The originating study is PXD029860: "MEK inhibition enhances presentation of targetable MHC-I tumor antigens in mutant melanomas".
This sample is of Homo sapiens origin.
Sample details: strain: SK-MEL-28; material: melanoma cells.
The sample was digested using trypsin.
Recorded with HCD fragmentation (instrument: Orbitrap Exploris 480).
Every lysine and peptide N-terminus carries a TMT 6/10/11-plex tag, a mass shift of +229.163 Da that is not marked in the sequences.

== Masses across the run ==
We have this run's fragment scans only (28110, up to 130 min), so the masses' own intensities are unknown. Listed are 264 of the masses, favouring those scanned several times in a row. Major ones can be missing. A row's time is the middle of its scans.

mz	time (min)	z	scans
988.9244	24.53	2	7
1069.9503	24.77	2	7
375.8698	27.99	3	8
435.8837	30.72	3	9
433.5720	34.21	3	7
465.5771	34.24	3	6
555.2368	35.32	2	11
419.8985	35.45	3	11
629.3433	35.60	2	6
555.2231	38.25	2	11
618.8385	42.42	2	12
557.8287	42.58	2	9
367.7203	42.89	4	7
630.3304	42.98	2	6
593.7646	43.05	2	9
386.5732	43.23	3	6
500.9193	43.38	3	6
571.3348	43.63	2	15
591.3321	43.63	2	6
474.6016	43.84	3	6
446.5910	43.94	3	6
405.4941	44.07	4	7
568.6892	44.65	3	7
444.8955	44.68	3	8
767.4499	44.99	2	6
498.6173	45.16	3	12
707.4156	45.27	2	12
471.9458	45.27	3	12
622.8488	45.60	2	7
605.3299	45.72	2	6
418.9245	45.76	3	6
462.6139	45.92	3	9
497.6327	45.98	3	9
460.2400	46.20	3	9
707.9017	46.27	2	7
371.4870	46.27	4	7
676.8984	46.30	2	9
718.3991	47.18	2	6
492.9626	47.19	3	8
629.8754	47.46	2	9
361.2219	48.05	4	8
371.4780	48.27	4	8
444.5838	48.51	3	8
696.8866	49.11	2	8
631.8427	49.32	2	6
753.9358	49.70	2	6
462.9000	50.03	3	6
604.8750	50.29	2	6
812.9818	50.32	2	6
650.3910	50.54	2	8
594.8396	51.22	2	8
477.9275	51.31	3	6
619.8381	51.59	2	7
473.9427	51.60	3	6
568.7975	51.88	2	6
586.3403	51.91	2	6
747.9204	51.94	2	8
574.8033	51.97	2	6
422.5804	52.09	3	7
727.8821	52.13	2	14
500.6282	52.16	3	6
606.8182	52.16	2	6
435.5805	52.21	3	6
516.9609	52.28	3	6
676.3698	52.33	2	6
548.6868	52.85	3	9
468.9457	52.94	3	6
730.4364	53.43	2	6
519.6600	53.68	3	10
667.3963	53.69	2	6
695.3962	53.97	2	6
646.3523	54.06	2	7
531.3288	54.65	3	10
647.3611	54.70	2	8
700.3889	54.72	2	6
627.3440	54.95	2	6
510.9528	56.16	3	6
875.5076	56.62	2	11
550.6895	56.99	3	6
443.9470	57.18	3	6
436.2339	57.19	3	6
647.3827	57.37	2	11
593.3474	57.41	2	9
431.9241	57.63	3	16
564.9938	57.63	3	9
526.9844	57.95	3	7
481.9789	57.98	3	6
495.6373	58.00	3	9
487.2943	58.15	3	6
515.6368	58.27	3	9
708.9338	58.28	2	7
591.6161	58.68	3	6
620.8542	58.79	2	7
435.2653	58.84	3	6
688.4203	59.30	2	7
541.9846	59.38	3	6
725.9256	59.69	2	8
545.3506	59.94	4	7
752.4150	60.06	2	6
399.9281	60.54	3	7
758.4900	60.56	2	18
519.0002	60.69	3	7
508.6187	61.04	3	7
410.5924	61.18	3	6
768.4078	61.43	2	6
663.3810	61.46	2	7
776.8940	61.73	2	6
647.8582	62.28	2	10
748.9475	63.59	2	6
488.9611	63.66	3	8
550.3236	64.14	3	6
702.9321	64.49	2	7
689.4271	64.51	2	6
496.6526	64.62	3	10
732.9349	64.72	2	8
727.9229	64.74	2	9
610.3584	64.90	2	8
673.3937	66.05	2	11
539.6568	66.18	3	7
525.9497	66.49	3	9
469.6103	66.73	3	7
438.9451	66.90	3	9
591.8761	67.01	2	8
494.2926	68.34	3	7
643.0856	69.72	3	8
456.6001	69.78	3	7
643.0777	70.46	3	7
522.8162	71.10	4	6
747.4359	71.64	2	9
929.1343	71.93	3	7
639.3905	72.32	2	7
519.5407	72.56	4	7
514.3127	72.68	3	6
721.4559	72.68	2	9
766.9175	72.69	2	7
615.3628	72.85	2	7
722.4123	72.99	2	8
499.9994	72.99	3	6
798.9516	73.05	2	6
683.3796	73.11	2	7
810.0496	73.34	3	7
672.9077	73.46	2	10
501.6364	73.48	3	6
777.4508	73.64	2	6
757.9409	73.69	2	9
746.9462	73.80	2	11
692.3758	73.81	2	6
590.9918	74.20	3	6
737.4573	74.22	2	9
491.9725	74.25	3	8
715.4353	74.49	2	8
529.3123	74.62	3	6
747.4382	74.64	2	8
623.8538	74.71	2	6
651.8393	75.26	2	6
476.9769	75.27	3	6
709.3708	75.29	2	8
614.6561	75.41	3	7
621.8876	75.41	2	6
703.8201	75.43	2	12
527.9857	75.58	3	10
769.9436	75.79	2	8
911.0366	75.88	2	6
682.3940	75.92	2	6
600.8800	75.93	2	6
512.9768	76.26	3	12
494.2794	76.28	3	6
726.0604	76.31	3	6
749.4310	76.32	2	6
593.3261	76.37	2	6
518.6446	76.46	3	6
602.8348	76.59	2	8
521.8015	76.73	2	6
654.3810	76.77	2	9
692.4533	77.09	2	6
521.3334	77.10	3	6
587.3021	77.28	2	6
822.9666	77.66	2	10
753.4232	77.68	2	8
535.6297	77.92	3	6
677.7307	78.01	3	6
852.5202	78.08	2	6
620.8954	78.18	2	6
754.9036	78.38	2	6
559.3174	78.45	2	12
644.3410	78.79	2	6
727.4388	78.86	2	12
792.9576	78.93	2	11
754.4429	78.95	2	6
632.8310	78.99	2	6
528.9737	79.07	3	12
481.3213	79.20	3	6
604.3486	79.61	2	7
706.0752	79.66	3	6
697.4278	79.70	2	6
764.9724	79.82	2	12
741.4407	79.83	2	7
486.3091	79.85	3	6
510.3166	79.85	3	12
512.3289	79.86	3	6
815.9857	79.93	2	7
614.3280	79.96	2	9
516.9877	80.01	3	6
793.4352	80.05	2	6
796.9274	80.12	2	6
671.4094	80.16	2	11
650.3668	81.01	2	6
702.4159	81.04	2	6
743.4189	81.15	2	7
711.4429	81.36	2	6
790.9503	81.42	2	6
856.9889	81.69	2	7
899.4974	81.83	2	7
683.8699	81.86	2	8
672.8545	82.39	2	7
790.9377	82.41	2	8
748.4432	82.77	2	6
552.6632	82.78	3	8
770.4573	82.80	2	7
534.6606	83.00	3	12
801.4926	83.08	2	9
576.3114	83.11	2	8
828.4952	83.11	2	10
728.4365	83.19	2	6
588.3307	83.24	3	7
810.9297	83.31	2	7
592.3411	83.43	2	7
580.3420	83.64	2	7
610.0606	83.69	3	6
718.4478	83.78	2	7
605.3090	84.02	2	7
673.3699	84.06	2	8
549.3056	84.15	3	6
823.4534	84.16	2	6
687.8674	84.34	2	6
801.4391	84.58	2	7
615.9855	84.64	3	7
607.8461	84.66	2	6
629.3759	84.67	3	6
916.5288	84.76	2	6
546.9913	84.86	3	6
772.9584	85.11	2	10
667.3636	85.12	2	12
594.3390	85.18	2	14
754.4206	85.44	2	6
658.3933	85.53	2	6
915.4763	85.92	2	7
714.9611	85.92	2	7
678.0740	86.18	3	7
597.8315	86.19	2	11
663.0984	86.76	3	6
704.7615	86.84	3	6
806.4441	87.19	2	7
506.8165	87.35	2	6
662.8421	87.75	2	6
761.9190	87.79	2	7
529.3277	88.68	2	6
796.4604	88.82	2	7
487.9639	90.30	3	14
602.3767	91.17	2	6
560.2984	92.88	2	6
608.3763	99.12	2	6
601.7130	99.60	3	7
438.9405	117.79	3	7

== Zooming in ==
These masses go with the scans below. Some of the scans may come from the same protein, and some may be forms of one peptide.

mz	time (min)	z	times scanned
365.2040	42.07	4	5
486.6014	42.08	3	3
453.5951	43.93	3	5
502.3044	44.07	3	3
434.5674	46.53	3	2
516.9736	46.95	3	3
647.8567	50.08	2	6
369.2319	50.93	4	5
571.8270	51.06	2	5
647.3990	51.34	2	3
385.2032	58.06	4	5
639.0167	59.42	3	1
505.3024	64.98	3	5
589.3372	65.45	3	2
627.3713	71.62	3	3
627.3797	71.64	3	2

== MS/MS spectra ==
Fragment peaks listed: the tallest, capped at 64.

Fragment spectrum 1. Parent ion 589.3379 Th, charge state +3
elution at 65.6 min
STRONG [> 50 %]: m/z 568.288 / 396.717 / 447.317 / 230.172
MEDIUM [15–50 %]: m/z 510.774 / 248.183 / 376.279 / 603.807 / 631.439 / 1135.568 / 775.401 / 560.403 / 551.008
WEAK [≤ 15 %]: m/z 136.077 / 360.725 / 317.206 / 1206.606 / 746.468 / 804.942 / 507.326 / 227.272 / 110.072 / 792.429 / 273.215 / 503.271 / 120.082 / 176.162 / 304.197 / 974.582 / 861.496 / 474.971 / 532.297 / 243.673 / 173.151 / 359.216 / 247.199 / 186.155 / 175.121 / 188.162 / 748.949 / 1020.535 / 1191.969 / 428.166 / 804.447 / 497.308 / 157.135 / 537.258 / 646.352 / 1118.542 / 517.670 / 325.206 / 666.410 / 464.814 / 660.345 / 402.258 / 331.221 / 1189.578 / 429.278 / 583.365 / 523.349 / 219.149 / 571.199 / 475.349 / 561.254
Potential peptides:
- RQYDIDDAIAK, near certain, 99%
Source protein: Plectin (PLEC, Q15149)
Annotated peaks: {"568.288": "b7(2+)", "396.717": "b4(2+)", "447.317": "y2", "230.172": "intact tag", "510.774": "b6(2+)", "376.279": "y1", "603.807": "b8(2+)", "631.439": "y4", "1135.568": "b7", "775.401": "b4-17", "560.403": "y3", "136.077": "Imm-Y", "1206.606": "b8", "746.468": "y5", "792.429": "b4", "974.582": "y7", "861.496": "y6", "1020.535": "b6", "497.308": "b2-17", "1118.542": "b7-17", "660.345": "b9(2+)", "1189.578": "b8-17"}

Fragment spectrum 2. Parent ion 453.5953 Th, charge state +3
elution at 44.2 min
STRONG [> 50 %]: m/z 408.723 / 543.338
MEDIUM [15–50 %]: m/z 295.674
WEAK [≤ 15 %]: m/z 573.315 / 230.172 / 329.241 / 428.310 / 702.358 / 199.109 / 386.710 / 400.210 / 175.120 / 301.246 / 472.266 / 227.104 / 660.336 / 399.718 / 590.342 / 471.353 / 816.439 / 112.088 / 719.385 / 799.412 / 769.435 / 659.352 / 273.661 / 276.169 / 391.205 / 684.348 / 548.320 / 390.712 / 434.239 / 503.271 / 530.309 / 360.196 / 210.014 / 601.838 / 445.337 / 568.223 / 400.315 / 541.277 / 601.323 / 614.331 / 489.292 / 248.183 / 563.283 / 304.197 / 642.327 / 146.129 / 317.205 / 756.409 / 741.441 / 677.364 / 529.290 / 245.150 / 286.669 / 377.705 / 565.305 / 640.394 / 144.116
Potential peptides:
- VVDPETGRTR, near certain, 99%
Source protein: ADP-ribosylation factor-like protein 6-interacting protein 4 (ARL6IP4, Q66PJ3)
Annotated peaks: {"408.723": "y7(2+)", "543.338": "b3", "295.674": "y5(2+)", "573.315": "y5-17", "230.172": "intact tag", "329.241": "b1", "428.310": "b2", "702.358": "y6-17", "199.109": "internal PE-28", "400.210": "y7-17(2+)", "175.120": "y1", "301.246": "a1", "472.266": "y4-17", "227.104": "internal PE", "399.718": "y7-18(2+)", "590.342": "y5", "816.439": "y7", "112.088": "Imm-R-17", "719.385": "y6", "799.412": "y7-17", "769.435": "b5", "276.169": "y2", "360.196": "y6(2+)", "400.315": "a2", "541.277": "internal PETGR", "489.292": "y4", "642.327": "internal PETGRT", "741.441": "a5", "245.150": "y4(2+)", "286.669": "y5-18(2+)", "640.394": "b4"}

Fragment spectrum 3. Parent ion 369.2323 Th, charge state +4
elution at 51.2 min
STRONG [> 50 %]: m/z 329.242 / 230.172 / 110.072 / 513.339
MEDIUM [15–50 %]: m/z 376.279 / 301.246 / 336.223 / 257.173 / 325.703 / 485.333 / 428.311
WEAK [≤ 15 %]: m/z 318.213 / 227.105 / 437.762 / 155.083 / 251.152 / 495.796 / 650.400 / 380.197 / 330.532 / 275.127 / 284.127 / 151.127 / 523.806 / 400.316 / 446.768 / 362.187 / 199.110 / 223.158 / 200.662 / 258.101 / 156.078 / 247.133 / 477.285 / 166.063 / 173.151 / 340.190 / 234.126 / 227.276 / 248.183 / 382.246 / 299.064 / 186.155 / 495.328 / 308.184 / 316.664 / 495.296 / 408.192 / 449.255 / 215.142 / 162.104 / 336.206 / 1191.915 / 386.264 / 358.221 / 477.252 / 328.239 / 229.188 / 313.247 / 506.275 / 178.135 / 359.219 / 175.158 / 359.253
Potential peptides:
- VVGPELHHK, near certain, 99%
Source protein: Plectin (PLEC, Q15149)
Annotated peaks: {"329.242": "b1", "230.172": "intact tag", "110.072": "Imm-H", "513.339": "y2", "376.279": "y1", "301.246": "a1", "257.173": "y2(2+)", "325.703": "y3(2+)", "485.333": "b3", "428.311": "b2", "227.105": "internal PE", "437.762": "y5-18(2+)", "155.083": "internal GP", "251.152": "internal LH", "650.400": "y3", "380.197": "internal ELH", "330.532": "y6(3+)", "275.127": "internal HH", "284.127": "internal GPE", "523.806": "y7(2+)", "400.316": "a2", "446.768": "y5(2+)", "362.187": "internal ELH-18", "199.110": "internal PE-28", "223.158": "internal LH-28", "247.133": "internal HH-28", "340.190": "internal PEL", "382.246": "y4(2+)", "495.328": "y2-18", "495.296": "y6(2+)", "477.252": "internal PELH", "359.253": "y1-17"}

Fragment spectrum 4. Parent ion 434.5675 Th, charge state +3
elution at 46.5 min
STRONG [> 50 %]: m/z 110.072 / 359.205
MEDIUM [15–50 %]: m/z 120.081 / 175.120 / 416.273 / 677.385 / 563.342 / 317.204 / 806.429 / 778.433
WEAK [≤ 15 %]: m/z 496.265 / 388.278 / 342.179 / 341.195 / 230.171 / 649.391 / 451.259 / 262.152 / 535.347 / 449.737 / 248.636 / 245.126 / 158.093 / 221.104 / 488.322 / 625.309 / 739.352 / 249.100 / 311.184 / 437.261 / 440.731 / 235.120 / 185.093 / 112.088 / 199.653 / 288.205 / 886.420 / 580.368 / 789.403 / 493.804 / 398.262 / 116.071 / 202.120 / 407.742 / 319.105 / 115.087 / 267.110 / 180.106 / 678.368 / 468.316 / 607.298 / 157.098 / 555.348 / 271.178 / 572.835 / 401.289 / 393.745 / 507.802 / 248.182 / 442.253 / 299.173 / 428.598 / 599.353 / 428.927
Potential peptides:
- SVFNEHPSR, near certain, 99%
Source protein: LIX1-like protein (LIX1L, Q8IVB5)
Annotated peaks: {"110.072": "Imm-H", "359.205": "y3", "120.081": "Imm-F", "175.120": "y1", "416.273": "b2", "677.385": "b4", "563.342": "b3", "317.204": "b1", "806.429": "b5", "778.433": "a5", "496.265": "y4", "388.278": "a2", "342.179": "y3-17", "341.195": "y3-18", "230.171": "intact tag", "649.391": "a4", "262.152": "y2", "535.347": "a3", "248.636": "y4(2+)", "245.126": "y2-17", "158.093": "y1-17", "625.309": "y5", "739.352": "y6", "249.100": "internal EH-18", "235.120": "internal HP", "185.093": "internal PS", "112.088": "Imm-R-17", "886.420": "y7", "789.403": "b5-17", "398.262": "b2-18", "267.110": "internal EH", "180.106": "y3(2+)", "607.298": "y5-18", "157.098": "internal PS-28"}

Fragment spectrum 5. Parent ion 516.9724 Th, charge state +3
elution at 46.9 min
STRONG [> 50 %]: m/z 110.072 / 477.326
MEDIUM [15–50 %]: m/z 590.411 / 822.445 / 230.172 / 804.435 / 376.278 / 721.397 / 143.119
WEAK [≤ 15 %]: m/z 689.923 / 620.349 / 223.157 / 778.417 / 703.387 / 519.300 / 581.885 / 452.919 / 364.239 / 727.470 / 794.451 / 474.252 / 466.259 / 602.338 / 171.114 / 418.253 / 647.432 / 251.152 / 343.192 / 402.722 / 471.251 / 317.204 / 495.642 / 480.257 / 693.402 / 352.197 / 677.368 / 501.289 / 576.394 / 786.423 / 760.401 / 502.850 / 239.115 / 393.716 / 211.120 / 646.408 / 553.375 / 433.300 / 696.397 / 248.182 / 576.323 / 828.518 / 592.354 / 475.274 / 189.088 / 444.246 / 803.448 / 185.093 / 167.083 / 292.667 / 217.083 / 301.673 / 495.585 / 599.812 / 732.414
Potential peptides:
- STPSESPRTK with an M+1 precursor, near certain, 98%
Source protein: EF-hand calcium-binding domain-containing protein 7 (EFCAB7, A8K855)
Annotated peaks: {"477.326": "y2", "230.172": "intact tag", "376.278": "y1", "602.338": "b4", "418.253": "b2", "317.204": "b1"}

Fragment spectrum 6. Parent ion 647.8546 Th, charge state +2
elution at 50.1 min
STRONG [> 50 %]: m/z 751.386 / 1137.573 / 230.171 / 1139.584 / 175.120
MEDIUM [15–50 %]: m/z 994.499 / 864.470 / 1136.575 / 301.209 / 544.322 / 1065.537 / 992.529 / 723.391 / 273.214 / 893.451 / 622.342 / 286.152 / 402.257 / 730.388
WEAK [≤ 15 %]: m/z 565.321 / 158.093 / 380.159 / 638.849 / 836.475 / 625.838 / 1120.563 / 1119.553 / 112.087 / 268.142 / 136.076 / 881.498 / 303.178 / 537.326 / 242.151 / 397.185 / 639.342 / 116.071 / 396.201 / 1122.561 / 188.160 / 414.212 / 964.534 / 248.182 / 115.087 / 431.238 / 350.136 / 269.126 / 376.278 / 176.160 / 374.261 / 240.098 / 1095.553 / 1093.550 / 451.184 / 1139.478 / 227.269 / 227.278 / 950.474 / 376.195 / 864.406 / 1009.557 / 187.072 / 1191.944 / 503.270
Potential peptides:
- ATYGELQQR, near certain, 99%
Source protein: Plectin (PLEC, Q15149)
Annotated peaks: {"751.386": "b5", "230.171": "intact tag", "175.120": "y1", "994.499": "y8", "864.470": "b6", "301.209": "b1", "544.322": "y4", "992.529": "b7", "723.391": "a5", "273.214": "a1", "893.451": "y7", "622.342": "b4", "286.152": "y2-17", "402.257": "b2", "730.388": "y6", "565.321": "b3", "158.093": "y1-17", "638.849": "parent-18(2+)", "836.475": "a6", "112.087": "Imm-R-17", "136.076": "Imm-Y", "303.178": "y2", "537.326": "a3", "242.151": "internal LQ", "639.342": "parent-17(2+)", "414.212": "y3-17", "964.534": "a7", "431.238": "y3", "350.136": "internal YGE", "374.261": "a2", "451.184": "internal TYGE", "187.072": "internal GE"}

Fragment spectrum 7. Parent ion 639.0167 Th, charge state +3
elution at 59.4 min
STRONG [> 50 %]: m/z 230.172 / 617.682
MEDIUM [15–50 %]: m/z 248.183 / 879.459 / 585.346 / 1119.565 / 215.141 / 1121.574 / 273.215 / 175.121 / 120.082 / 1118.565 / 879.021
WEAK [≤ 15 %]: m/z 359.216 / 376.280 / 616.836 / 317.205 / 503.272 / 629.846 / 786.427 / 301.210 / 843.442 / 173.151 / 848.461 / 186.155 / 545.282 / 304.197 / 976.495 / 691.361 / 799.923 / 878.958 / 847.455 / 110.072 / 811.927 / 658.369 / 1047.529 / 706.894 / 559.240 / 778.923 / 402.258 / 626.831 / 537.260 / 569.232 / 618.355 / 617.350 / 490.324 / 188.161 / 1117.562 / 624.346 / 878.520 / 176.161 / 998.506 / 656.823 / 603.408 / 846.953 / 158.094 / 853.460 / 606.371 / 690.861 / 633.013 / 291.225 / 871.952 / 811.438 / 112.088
Potential peptides:
- ESADPLGAWLQDARR with an M+1 precursor, long shot, 15%
- EFRM[Oxidation]NIRAHRPSR, long shot, 10%
Different peptides fit this precursor.
Source protein: Plectin (PLEC, Q15149), if the peptide is right
Annotated peaks (top candidate): {"230.172": "intact tag", "175.121": "y1", "359.216": "b1", "691.361": "y12-17(2+) iso1", "402.258": "y3", "998.506": "y8-17", "158.094": "y1-17", "690.861": "y12-17(2+)", "112.088": "Imm-R-17"}

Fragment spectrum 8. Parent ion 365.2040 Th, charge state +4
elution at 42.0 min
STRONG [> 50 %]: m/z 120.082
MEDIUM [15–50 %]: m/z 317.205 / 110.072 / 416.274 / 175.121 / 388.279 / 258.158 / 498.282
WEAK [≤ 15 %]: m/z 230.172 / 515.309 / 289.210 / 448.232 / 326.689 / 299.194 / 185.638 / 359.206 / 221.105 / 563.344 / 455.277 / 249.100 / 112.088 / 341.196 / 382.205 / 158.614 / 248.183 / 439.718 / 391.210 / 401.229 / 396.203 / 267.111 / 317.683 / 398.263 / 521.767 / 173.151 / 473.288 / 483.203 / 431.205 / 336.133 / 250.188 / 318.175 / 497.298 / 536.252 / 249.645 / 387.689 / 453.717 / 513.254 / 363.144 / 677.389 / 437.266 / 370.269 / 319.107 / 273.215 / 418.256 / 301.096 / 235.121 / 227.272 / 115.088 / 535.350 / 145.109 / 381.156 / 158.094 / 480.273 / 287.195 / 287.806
Against scan 4, the neutral mass is about 156.11 Da heavier. Recurring here: scan 4's b1, b2, b3, b4 and y1. Moved by the same mass, divided by the ion's charge: that scan's y2 to 418.256 (y3 here), y3 to 515.309 (y4 here), y3(2+) to 258.158 (y4(2+) here), y4(2+) to 326.689 (y5(2+) here).
Potential peptides:
- SVFNEHPSRR, near certain, 99%
Source protein: LIX1-like protein (LIX1L, Q8IVB5)
Annotated peaks: {"120.082": "Imm-F", "317.205": "b1", "110.072": "Imm-H", "416.274": "b2", "175.121": "y1", "388.279": "a2", "258.158": "y4(2+)", "498.282": "y4-17", "230.172": "intact tag", "515.309": "y4", "289.210": "a1", "448.232": "y7(2+)", "326.689": "y5(2+)", "563.344": "b3", "249.100": "internal EH-18", "112.088": "Imm-R-17", "341.196": "internal PSR", "382.205": "y6-18(2+)", "439.718": "y7-17(2+)", "391.210": "y6(2+)", "401.229": "y3-17", "267.111": "internal EH", "317.683": "y5-18(2+)", "398.263": "b2-18", "521.767": "y8(2+)", "318.175": "y5-17(2+)", "497.298": "y4-18", "249.645": "y4-17(2+)", "513.254": "y8-17(2+)", "363.144": "internal NEH-18", "677.389": "b4", "418.256": "y3", "235.121": "internal HP", "535.350": "a3", "381.156": "internal NEH", "158.094": "y1-17"}

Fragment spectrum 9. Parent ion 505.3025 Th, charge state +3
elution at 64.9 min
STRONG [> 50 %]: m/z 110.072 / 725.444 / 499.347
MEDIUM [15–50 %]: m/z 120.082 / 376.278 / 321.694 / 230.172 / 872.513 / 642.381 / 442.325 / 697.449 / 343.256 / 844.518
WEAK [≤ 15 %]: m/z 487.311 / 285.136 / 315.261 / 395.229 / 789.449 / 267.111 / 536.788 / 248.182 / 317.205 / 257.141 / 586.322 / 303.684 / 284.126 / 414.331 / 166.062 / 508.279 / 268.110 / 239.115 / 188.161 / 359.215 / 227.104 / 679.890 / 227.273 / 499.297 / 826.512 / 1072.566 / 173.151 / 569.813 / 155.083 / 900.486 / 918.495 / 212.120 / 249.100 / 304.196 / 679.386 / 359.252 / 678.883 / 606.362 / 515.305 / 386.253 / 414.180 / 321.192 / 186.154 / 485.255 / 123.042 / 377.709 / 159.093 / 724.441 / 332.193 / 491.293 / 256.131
Potential peptides:
- LVGPEFHEK, near certain, 99%
Source protein: Plectin (PLEC, Q15149)
Annotated peaks: {"110.072": "Imm-H", "725.444": "b5", "499.347": "b3", "120.082": "Imm-F", "376.278": "y1", "321.694": "y3(2+)", "230.172": "intact tag", "872.513": "b6", "642.381": "y3", "442.325": "b2", "697.449": "a5", "343.256": "b1", "844.518": "a6", "487.311": "y2-18", "285.136": "internal FH", "315.261": "a1", "395.229": "y4(2+)", "789.449": "y4", "267.111": "internal HE", "536.788": "y7(2+)", "257.141": "internal FH-28", "586.322": "y8(2+)", "284.126": "internal GPE", "414.331": "a2", "508.279": "y6(2+)", "239.115": "internal HE-28", "227.104": "internal PE", "499.297": "parent-18(3+)", "1072.566": "y7", "569.813": "b8(2+)", "155.083": "internal GP", "900.486": "y5-18", "918.495": "y5", "249.100": "internal HE-18", "359.252": "y1-17", "414.180": "internal EFH"}

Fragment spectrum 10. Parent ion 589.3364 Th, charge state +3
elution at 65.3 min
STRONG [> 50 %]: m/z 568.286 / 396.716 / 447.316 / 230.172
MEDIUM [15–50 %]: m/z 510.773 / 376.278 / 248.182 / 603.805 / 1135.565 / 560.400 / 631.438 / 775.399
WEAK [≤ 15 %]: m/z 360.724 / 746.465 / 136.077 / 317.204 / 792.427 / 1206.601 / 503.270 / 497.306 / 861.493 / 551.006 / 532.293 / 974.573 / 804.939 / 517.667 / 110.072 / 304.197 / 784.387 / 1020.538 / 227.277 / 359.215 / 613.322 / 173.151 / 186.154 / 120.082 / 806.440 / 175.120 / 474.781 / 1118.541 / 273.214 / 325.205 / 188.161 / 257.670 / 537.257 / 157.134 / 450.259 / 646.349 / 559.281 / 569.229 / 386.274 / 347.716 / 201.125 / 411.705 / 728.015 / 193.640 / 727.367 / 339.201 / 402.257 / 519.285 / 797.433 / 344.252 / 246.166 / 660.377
The same precursor as scan 1 and at about the same time. Recurring here: that scan's b8(2+), y1, y2, y3, y4, y5, y6 and y7.
Potential peptides:
- RQYDIDDAIAK, near certain, 99%
Source protein: Plectin (PLEC, Q15149)
Annotated peaks: {"568.286": "b7(2+)", "396.716": "b4(2+)", "447.316": "y2", "230.172": "intact tag", "510.773": "b6(2+)", "376.278": "y1", "603.805": "b8(2+)", "1135.565": "b7", "560.400": "y3", "631.438": "y4", "775.399": "b4-17", "746.465": "y5", "136.077": "Imm-Y", "792.427": "b4", "1206.601": "b8", "497.306": "b2-17", "861.493": "y6", "974.573": "y7", "1020.538": "b6", "1118.541": "b7-17", "257.670": "b2(2+)", "559.281": "b7-18(2+)", "386.274": "b1", "193.640": "b1(2+)", "339.201": "b3(2+)", "660.377": "b3-17"}

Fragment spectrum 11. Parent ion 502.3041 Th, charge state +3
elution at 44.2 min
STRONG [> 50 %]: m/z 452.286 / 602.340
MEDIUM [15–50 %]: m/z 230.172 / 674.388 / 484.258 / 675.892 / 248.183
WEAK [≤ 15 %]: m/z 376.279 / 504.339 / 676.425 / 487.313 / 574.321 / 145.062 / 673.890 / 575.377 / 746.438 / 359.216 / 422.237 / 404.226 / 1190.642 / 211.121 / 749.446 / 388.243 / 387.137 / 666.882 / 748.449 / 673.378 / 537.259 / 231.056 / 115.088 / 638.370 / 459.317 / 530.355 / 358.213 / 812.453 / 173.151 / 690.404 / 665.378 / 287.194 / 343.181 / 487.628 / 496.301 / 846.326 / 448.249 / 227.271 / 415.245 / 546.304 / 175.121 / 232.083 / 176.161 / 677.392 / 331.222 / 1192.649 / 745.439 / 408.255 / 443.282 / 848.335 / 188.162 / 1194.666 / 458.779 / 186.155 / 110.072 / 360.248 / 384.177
Potential peptides:
- GTVDARTAQK, near certain, 99%
Source protein: Plectin (PLEC, Q15149)
Annotated peaks: {"452.286": "y6(2+)", "602.340": "b4", "230.172": "intact tag", "376.279": "y1", "504.339": "y2", "676.425": "y4", "487.313": "b3", "575.377": "y3", "388.243": "b2", "673.378": "b5", "459.317": "a3", "812.453": "b6-17", "287.194": "b1", "496.301": "parent-18(3+)", "415.245": "b6(2+)", "408.255": "y5-17(2+)", "443.282": "y6-18(2+)", "360.248": "a2"}

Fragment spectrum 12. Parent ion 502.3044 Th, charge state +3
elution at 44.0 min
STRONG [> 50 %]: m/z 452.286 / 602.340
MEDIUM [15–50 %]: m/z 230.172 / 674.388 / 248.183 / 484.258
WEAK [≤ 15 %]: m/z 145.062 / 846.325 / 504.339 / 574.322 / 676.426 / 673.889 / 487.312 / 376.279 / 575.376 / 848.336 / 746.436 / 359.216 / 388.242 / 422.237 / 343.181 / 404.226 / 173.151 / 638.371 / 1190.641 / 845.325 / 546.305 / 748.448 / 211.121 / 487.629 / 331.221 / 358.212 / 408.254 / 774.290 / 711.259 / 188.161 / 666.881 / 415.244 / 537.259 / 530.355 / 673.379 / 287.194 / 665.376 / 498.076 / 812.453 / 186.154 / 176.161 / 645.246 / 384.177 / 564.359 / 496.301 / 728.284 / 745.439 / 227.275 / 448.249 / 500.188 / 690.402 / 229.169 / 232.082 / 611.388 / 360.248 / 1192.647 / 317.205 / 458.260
The same precursor as scan 11 and at about the same time. Recurring here: scan 11's b4, b5, b6(2+), y1, y2, y3, y4 and y6(2+).
Potential peptides:
- GTVDARTAQK, near certain, 99%
Source protein: Plectin (PLEC, Q15149)
Annotated peaks: {"452.286": "y6(2+)", "602.340": "b4", "230.172": "intact tag", "504.339": "y2", "676.426": "y4", "487.312": "b3", "376.279": "y1", "575.376": "y3", "388.242": "b2", "408.254": "y5-17(2+)", "415.244": "b6(2+)", "673.379": "b5", "287.194": "b1", "812.453": "b6-17", "496.301": "parent-18(3+)", "360.248": "a2"}

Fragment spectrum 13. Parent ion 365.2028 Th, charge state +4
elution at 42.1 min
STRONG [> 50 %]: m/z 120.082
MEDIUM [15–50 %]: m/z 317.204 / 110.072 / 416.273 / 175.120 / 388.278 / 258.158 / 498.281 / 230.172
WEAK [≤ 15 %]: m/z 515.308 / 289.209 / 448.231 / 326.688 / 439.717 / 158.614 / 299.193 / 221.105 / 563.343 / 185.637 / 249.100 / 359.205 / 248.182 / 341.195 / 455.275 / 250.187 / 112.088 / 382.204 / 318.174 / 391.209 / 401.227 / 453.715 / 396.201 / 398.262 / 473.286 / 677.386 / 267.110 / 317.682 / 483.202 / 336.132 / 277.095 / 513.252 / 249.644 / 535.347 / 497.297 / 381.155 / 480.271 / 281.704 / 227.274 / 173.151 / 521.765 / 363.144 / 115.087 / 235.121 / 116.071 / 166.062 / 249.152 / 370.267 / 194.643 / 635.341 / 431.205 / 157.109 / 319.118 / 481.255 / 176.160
The same precursor as scan 8 and at about the same time. Recurring here: that scan's b4, y1, y4, y4(2+), y5(2+), y6(2+), y7(2+) and y8(2+).
Potential peptides:
- SVFNEHPSRR, near certain, 99%
Source protein: LIX1-like protein (LIX1L, Q8IVB5)
Annotated peaks: {"120.082": "Imm-F", "317.204": "b1", "110.072": "Imm-H", "416.273": "b2", "175.120": "y1", "388.278": "a2", "258.158": "y4(2+)", "498.281": "y4-17", "230.172": "intact tag", "515.308": "y4", "289.209": "a1", "448.231": "y7(2+)", "326.688": "y5(2+)", "439.717": "y7-17(2+)", "563.343": "b3", "249.100": "internal EH-18", "341.195": "internal PSR", "112.088": "Imm-R-17", "382.204": "y6-18(2+)", "318.174": "y5-17(2+)", "391.209": "y6(2+)", "401.227": "y3-17", "398.262": "b2-18", "677.386": "b4", "267.110": "internal EH", "317.682": "y5-18(2+)", "513.252": "y8-17(2+)", "249.644": "y4-17(2+)", "535.347": "a3", "497.297": "y4-18", "381.155": "internal NEH", "521.765": "y8(2+)", "363.144": "internal NEH-18", "235.121": "internal HP", "249.152": "y4-18(2+)", "635.341": "y5-17", "157.109": "y1-18"}

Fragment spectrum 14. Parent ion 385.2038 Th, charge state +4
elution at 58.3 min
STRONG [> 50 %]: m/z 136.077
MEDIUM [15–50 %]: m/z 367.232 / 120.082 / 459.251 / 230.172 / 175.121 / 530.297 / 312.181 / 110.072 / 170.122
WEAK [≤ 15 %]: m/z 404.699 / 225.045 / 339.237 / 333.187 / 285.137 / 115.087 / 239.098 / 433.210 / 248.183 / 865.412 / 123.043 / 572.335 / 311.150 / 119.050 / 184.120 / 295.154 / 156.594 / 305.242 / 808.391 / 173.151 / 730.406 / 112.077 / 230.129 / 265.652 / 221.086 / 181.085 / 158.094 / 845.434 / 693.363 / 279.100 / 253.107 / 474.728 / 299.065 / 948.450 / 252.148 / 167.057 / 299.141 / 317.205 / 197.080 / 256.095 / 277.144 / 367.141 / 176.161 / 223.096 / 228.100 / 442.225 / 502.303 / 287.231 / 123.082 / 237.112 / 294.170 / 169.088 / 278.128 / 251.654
Potential peptides:
- HYYDGTIFHR, near certain, 99%
Source protein: RING-type E3 ubiquitin-protein ligase PPIL2 (PPIL2, Q13356)
Annotated peaks: {"136.077": "Imm-Y", "367.232": "b1", "120.082": "Imm-F", "459.251": "y3", "230.172": "intact tag", "175.121": "y1", "530.297": "b2", "312.181": "y2", "110.072": "Imm-H", "404.699": "b4(2+)", "339.237": "a1", "285.137": "internal FH", "433.210": "b5(2+)", "865.412": "b5", "572.335": "y4", "184.120": "b1(2+)", "295.154": "y2-17", "156.594": "y2(2+)", "808.391": "b4", "730.406": "y6", "230.129": "y3(2+)", "265.652": "b2(2+)", "158.094": "y1-17", "845.434": "y7", "693.363": "b3", "279.100": "internal YD", "474.728": "b6-18(2+)", "948.450": "b6-18", "442.225": "y3-17", "502.303": "a2", "294.170": "y2-18"}

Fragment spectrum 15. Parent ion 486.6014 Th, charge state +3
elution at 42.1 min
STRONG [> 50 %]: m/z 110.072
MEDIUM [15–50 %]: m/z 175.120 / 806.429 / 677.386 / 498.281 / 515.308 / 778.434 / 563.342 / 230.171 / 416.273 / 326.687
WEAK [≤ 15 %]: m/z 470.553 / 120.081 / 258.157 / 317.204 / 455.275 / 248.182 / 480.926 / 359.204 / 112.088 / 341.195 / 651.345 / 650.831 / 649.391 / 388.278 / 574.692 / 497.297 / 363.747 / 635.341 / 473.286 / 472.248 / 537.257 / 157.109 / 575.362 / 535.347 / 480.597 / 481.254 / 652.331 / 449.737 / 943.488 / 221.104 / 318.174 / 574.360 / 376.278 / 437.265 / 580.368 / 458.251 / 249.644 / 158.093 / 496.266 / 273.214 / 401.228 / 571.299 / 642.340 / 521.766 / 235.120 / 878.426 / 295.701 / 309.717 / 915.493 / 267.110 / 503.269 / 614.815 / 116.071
The same neutral mass as scan 13, at another charge and at about the same time. The peaks in common include that scan's b2, b3, b4, y1, y4, y4(2+), y5(2+) and y8(2+).
Potential peptides:
- SVFNEHPSRR, near certain, 99%
Source protein: LIX1-like protein (LIX1L, Q8IVB5)
Annotated peaks: {"110.072": "Imm-H", "175.120": "y1", "806.429": "b5", "677.386": "b4", "498.281": "y4-17", "515.308": "y4", "778.434": "a5", "563.342": "b3", "230.171": "intact tag", "416.273": "b2", "326.687": "y5(2+)", "120.081": "Imm-F", "258.157": "y4(2+)", "317.204": "b1", "480.926": "parent-17(3+)", "112.088": "Imm-R-17", "341.195": "internal PSR", "649.391": "a4", "388.278": "a2", "497.297": "y4-18", "635.341": "y5-17", "472.248": "b6(2+)", "157.109": "y1-18", "535.347": "a3", "480.597": "parent-18(3+)", "943.488": "b6", "318.174": "y5-17(2+)", "249.644": "y4-17(2+)", "158.093": "y1-17", "401.228": "y3-17", "571.299": "y9(2+)", "642.340": "b9(2+)", "521.766": "y8(2+)", "235.120": "internal HP", "878.426": "y7-17", "915.493": "a6", "267.110": "internal EH"}

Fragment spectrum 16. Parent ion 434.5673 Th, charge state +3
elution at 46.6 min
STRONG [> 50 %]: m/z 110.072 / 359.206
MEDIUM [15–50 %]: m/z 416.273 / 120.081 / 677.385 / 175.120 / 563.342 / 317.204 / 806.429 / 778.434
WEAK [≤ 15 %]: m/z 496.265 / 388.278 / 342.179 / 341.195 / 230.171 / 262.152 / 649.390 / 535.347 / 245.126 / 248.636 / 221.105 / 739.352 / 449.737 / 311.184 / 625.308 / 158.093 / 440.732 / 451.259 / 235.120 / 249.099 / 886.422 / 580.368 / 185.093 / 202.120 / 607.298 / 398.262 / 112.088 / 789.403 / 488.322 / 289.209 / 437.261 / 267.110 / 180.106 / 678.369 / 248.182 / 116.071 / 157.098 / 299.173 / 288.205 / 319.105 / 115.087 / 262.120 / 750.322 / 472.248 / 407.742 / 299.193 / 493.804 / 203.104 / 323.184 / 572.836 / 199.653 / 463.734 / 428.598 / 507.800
Same precursor as scan 4 and at about the same time. The peaks in common include that scan's y2, y3, y3(2+), y4, y4(2+), y5, y6 and y7.
Potential peptides:
- SVFNEHPSR, near certain, 99%
Source protein: LIX1-like protein (LIX1L, Q8IVB5)
Annotated peaks: {"110.072": "Imm-H", "359.206": "y3", "416.273": "b2", "120.081": "Imm-F", "677.385": "b4", "175.120": "y1", "563.342": "b3", "317.204": "b1", "806.429": "b5", "778.434": "a5", "496.265": "y4", "388.278": "a2", "342.179": "y3-17", "341.195": "y3-18", "230.171": "intact tag", "262.152": "y2", "649.390": "a4", "535.347": "a3", "245.126": "y2-17", "248.636": "y4(2+)", "739.352": "y6", "625.308": "y5", "158.093": "y1-17", "235.120": "internal HP", "249.099": "internal EH-18", "886.422": "y7", "185.093": "internal PS", "607.298": "y5-18", "398.262": "b2-18", "112.088": "Imm-R-17", "789.403": "b5-17", "289.209": "a1", "267.110": "internal EH", "180.106": "y3(2+)", "157.098": "internal PS-28", "262.120": "internal FN", "472.248": "b6(2+)", "463.734": "b6-17(2+)"}

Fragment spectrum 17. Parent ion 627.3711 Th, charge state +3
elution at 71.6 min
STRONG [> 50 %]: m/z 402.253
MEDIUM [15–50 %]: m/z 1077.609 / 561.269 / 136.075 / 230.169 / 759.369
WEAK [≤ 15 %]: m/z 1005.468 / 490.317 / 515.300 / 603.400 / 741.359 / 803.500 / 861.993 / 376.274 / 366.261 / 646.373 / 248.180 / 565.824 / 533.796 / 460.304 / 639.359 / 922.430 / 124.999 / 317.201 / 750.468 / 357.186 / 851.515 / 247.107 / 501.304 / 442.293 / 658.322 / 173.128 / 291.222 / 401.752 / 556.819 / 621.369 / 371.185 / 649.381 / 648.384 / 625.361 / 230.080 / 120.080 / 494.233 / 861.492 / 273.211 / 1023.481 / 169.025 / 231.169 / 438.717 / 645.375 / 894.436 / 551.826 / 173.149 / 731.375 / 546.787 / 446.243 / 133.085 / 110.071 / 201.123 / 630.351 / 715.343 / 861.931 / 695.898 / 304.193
Potential peptides:
- KTDPETFLNK, near certain, 98%
Source protein: EF-hand calcium-binding domain-containing protein 7 (EFCAB7, A8K855)
Annotated peaks: {"402.253": "b3(2+)", "1077.609": "y7", "230.169": "intact tag", "490.317": "y2", "515.300": "b5(2+)", "603.400": "y3", "803.500": "b3", "376.274": "y1", "565.824": "b6(2+)", "639.359": "b7(2+)", "750.468": "y4", "851.515": "y5", "556.819": "b6-18(2+)", "621.369": "parent-18(3+)", "120.080": "Imm-F", "630.351": "b7-18(2+)", "695.898": "b8(2+)"}

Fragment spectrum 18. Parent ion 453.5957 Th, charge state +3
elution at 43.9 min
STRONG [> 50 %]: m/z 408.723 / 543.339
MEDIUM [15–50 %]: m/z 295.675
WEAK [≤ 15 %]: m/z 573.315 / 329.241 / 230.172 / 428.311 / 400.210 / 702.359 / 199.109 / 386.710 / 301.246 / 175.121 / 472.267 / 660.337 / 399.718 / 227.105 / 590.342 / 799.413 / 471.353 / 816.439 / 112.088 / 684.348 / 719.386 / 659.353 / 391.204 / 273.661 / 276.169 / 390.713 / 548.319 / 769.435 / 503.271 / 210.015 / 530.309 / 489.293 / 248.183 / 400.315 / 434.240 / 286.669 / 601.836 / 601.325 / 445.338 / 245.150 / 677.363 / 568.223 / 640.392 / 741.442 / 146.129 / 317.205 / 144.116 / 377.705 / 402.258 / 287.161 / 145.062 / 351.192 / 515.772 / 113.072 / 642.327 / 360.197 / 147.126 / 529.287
Same precursor as scan 2 and at about the same time. Shared peaks include that scan's y4, y4(2+), y5, y5(2+), y6, y6(2+), y7 and y7(2+).
Potential peptides:
- VVDPETGRTR, near certain, 99%
Source protein: ADP-ribosylation factor-like protein 6-interacting protein 4 (ARL6IP4, Q66PJ3)
Annotated peaks: {"408.723": "y7(2+)", "543.339": "b3", "295.675": "y5(2+)", "573.315": "y5-17", "329.241": "b1", "230.172": "intact tag", "428.311": "b2", "400.210": "y7-17(2+)", "702.359": "y6-17", "199.109": "internal PE-28", "301.246": "a1", "175.121": "y1", "472.267": "y4-17", "399.718": "y7-18(2+)", "227.105": "internal PE", "590.342": "y5", "799.413": "y7-17", "816.439": "y7", "112.088": "Imm-R-17", "719.386": "y6", "276.169": "y2", "769.435": "b5", "489.293": "y4", "400.315": "a2", "286.669": "y5-18(2+)", "245.150": "y4(2+)", "640.392": "b4", "741.442": "a5", "287.161": "y5-17(2+)", "351.192": "y6-18(2+)", "515.772": "y9(2+)", "642.327": "internal PETGRT", "360.197": "y6(2+)"}

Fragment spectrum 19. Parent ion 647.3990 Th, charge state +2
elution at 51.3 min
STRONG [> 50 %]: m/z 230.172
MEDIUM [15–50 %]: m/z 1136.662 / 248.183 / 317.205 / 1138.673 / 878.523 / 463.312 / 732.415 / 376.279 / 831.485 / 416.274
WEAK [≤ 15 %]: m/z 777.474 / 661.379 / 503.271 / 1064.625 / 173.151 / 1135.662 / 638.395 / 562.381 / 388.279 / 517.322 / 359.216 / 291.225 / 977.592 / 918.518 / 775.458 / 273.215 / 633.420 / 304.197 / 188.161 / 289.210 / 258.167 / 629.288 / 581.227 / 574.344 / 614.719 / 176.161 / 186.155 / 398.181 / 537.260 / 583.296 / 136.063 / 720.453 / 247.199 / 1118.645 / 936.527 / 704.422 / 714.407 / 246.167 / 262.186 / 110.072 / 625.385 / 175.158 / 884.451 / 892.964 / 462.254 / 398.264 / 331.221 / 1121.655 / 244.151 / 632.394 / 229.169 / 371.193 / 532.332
Potential peptides:
- SVTGSAVSK, near certain, 99%
Source protein: Phosphatidylinositol-binding clathrin assembly protein (PICALM, Q13492)
Annotated peaks: {"230.172": "intact tag", "317.205": "b1", "878.523": "y7", "463.312": "y2", "732.415": "b6", "376.279": "y1", "831.485": "b7", "416.274": "b2", "777.474": "y6", "661.379": "b5", "638.395": "parent-18(2+)", "562.381": "y3", "388.279": "a2", "517.322": "b3", "977.592": "y8", "918.518": "b8", "633.420": "y4", "289.210": "a1", "574.344": "b4", "720.453": "y5", "704.422": "a6", "714.407": "b6-18", "398.264": "b2-18"}

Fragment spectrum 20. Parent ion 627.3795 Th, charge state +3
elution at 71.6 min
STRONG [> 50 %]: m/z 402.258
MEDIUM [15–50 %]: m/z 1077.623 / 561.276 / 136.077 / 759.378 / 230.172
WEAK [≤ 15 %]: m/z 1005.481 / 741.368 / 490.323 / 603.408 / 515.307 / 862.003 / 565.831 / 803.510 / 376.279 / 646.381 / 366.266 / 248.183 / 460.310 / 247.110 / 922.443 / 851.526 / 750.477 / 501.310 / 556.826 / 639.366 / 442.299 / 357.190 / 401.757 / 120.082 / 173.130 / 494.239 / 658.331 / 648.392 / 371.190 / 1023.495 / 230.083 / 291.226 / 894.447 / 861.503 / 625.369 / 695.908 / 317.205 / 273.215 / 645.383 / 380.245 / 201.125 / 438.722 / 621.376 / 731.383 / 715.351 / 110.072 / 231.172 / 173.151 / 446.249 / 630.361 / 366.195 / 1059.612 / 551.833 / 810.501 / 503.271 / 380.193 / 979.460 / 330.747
The same precursor as scan 17 and at about the same time. Shared peaks include that scan's b7(2+), b8(2+), y1, y2, y3, y4, y5 and y7.
Potential peptides:
- KTDPETFLNK, near certain, 99%
Source protein: EF-hand calcium-binding domain-containing protein 7 (EFCAB7, A8K855)
Annotated peaks: {"402.258": "b3(2+)", "1077.623": "y7", "230.172": "intact tag", "490.323": "y2", "603.408": "y3", "515.307": "b5(2+)", "565.831": "b6(2+)", "803.510": "b3", "376.279": "y1", "851.526": "y5", "750.477": "y4", "556.826": "b6-18(2+)", "639.366": "b7(2+)", "120.082": "Imm-F", "695.908": "b8(2+)", "621.376": "parent-18(3+)", "630.361": "b7-18(2+)", "1059.612": "y7-18"}

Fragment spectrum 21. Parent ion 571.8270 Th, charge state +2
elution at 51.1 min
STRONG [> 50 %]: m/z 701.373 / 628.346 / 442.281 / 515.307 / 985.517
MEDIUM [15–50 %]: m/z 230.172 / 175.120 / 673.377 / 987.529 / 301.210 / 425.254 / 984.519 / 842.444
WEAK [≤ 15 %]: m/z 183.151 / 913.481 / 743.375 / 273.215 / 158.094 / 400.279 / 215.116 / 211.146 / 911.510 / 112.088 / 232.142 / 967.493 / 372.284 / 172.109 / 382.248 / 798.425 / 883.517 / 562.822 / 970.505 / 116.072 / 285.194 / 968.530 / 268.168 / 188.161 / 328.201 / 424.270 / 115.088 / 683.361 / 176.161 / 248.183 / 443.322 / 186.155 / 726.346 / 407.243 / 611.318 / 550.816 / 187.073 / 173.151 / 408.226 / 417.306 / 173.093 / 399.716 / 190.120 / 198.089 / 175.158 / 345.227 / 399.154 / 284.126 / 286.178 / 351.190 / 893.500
Potential peptides:
- AVDGEPLGR, near certain, 99%
Source protein: Peptidyl-prolyl cis-trans isomerase A (PPIA, P62937)
Annotated peaks: {"701.373": "b5", "628.346": "y6", "442.281": "y4", "515.307": "b3", "230.172": "intact tag", "175.120": "y1", "673.377": "a5", "301.210": "b1", "425.254": "y4-17", "842.444": "y8", "183.151": "internal PL-28", "743.375": "y7", "273.215": "a1", "158.094": "y1-17", "400.279": "b2", "215.116": "y2-17", "211.146": "internal PL", "911.510": "b7", "112.088": "Imm-R-17", "232.142": "y2", "372.284": "a2", "798.425": "b6", "883.517": "a7", "562.822": "parent-18(2+)", "968.530": "b8", "268.168": "internal PLG", "328.201": "y3-17", "424.270": "y4-18", "683.361": "b5-18", "726.346": "y7-17", "611.318": "y6-17", "187.073": "internal GE", "345.227": "y3", "399.154": "internal DGEP", "284.126": "internal GEP", "893.500": "b7-18"}

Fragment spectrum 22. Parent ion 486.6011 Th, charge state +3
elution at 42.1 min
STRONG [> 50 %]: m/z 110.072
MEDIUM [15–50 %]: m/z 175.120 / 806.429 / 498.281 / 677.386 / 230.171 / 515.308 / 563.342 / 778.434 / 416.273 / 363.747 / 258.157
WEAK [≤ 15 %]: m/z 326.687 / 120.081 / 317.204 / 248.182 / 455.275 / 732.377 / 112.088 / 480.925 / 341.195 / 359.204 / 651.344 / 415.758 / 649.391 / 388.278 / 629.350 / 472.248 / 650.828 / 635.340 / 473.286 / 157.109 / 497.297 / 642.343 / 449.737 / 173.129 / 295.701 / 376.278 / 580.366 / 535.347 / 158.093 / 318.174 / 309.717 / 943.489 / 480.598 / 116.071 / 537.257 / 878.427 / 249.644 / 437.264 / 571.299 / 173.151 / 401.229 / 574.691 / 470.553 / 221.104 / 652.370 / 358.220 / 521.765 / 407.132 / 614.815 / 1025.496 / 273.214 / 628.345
The same neutral mass as scan 13, in a different charge state and at about the same time. The peaks in common include scan 13's b2, b3, b4, y1, y4, y4(2+), y5(2+) and y8(2+).
Potential peptides:
- SVFNEHPSRR, near certain, 99%
Source protein: LIX1-like protein (LIX1L, Q8IVB5)
Annotated peaks: {"110.072": "Imm-H", "175.120": "y1", "806.429": "b5", "498.281": "y4-17", "677.386": "b4", "230.171": "intact tag", "515.308": "y4", "563.342": "b3", "778.434": "a5", "416.273": "b2", "258.157": "y4(2+)", "326.687": "y5(2+)", "120.081": "Imm-F", "317.204": "b1", "112.088": "Imm-R-17", "480.925": "parent-17(3+)", "341.195": "internal PSR", "649.391": "a4", "388.278": "a2", "472.248": "b6(2+)", "635.340": "y5-17", "157.109": "y1-18", "497.297": "y4-18", "642.343": "b9(2+)", "535.347": "a3", "158.093": "y1-17", "318.174": "y5-17(2+)", "943.489": "b6", "480.598": "parent-18(3+)", "878.427": "y7-17", "249.644": "y4-17(2+)", "571.299": "y9(2+)", "401.229": "y3-17", "652.370": "y5", "521.765": "y8(2+)", "1025.496": "y8-17"}

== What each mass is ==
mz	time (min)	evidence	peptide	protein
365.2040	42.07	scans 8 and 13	SVFNEHPSRR	LIX1L
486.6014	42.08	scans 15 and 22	SVFNEHPSRR	LIX1L
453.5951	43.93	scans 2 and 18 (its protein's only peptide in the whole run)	VVDPETGRTR	ARL6IP4 (rests on one peptide)
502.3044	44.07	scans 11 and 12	GTVDARTAQK	PLEC
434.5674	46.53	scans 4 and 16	SVFNEHPSR	LIX1L
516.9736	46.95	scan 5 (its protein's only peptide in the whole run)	STPSESPRTK with an M+1 precursor	EFCAB7 (rests on one peptide)
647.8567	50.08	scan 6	ATYGELQQR	PLEC
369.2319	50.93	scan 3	VVGPELHHK	PLEC
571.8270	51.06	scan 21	AVDGEPLGR	PPIA
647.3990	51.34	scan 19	SVTGSAVSK	PICALM
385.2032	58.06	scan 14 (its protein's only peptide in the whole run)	HYYDGTIFHR	PPIL2 (rests on one peptide)
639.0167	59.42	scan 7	ESADPLGAWLQDARR with an M+1 precursor (only a guess)	PLEC, if the peptide is right
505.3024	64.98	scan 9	LVGPEFHEK	PLEC
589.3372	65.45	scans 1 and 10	RQYDIDDAIAK	PLEC
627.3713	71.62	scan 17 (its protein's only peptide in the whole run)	KTDPETFLNK	EFCAB7 (rests on one peptide)
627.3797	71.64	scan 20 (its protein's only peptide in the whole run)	KTDPETFLNK	EFCAB7 (rests on one peptide)

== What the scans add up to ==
- Scans 1, 3, 6, 9, 10, 11 and 12: 5 peptides of Plectin (PLEC, Q15149). These scans cover residues 2895-2903, 3223-3231, 3327-3335, 4338-4348 and 4552-4561 of its 4684 residues. Scan 7 may belong here too.
- Scans 4, 8, 13, 15, 16 and 22: 2 peptides of LIX1-like protein (LIX1L, Q8IVB5). These scans cover residues 172-181 of its 337 residues.
- Scans 5, 17 and 20: 2 peptides of EF-hand calcium-binding domain-containing protein 7 (EFCAB7, A8K855). These scans cover residues 16-25 and 218-227 of its 629 residues.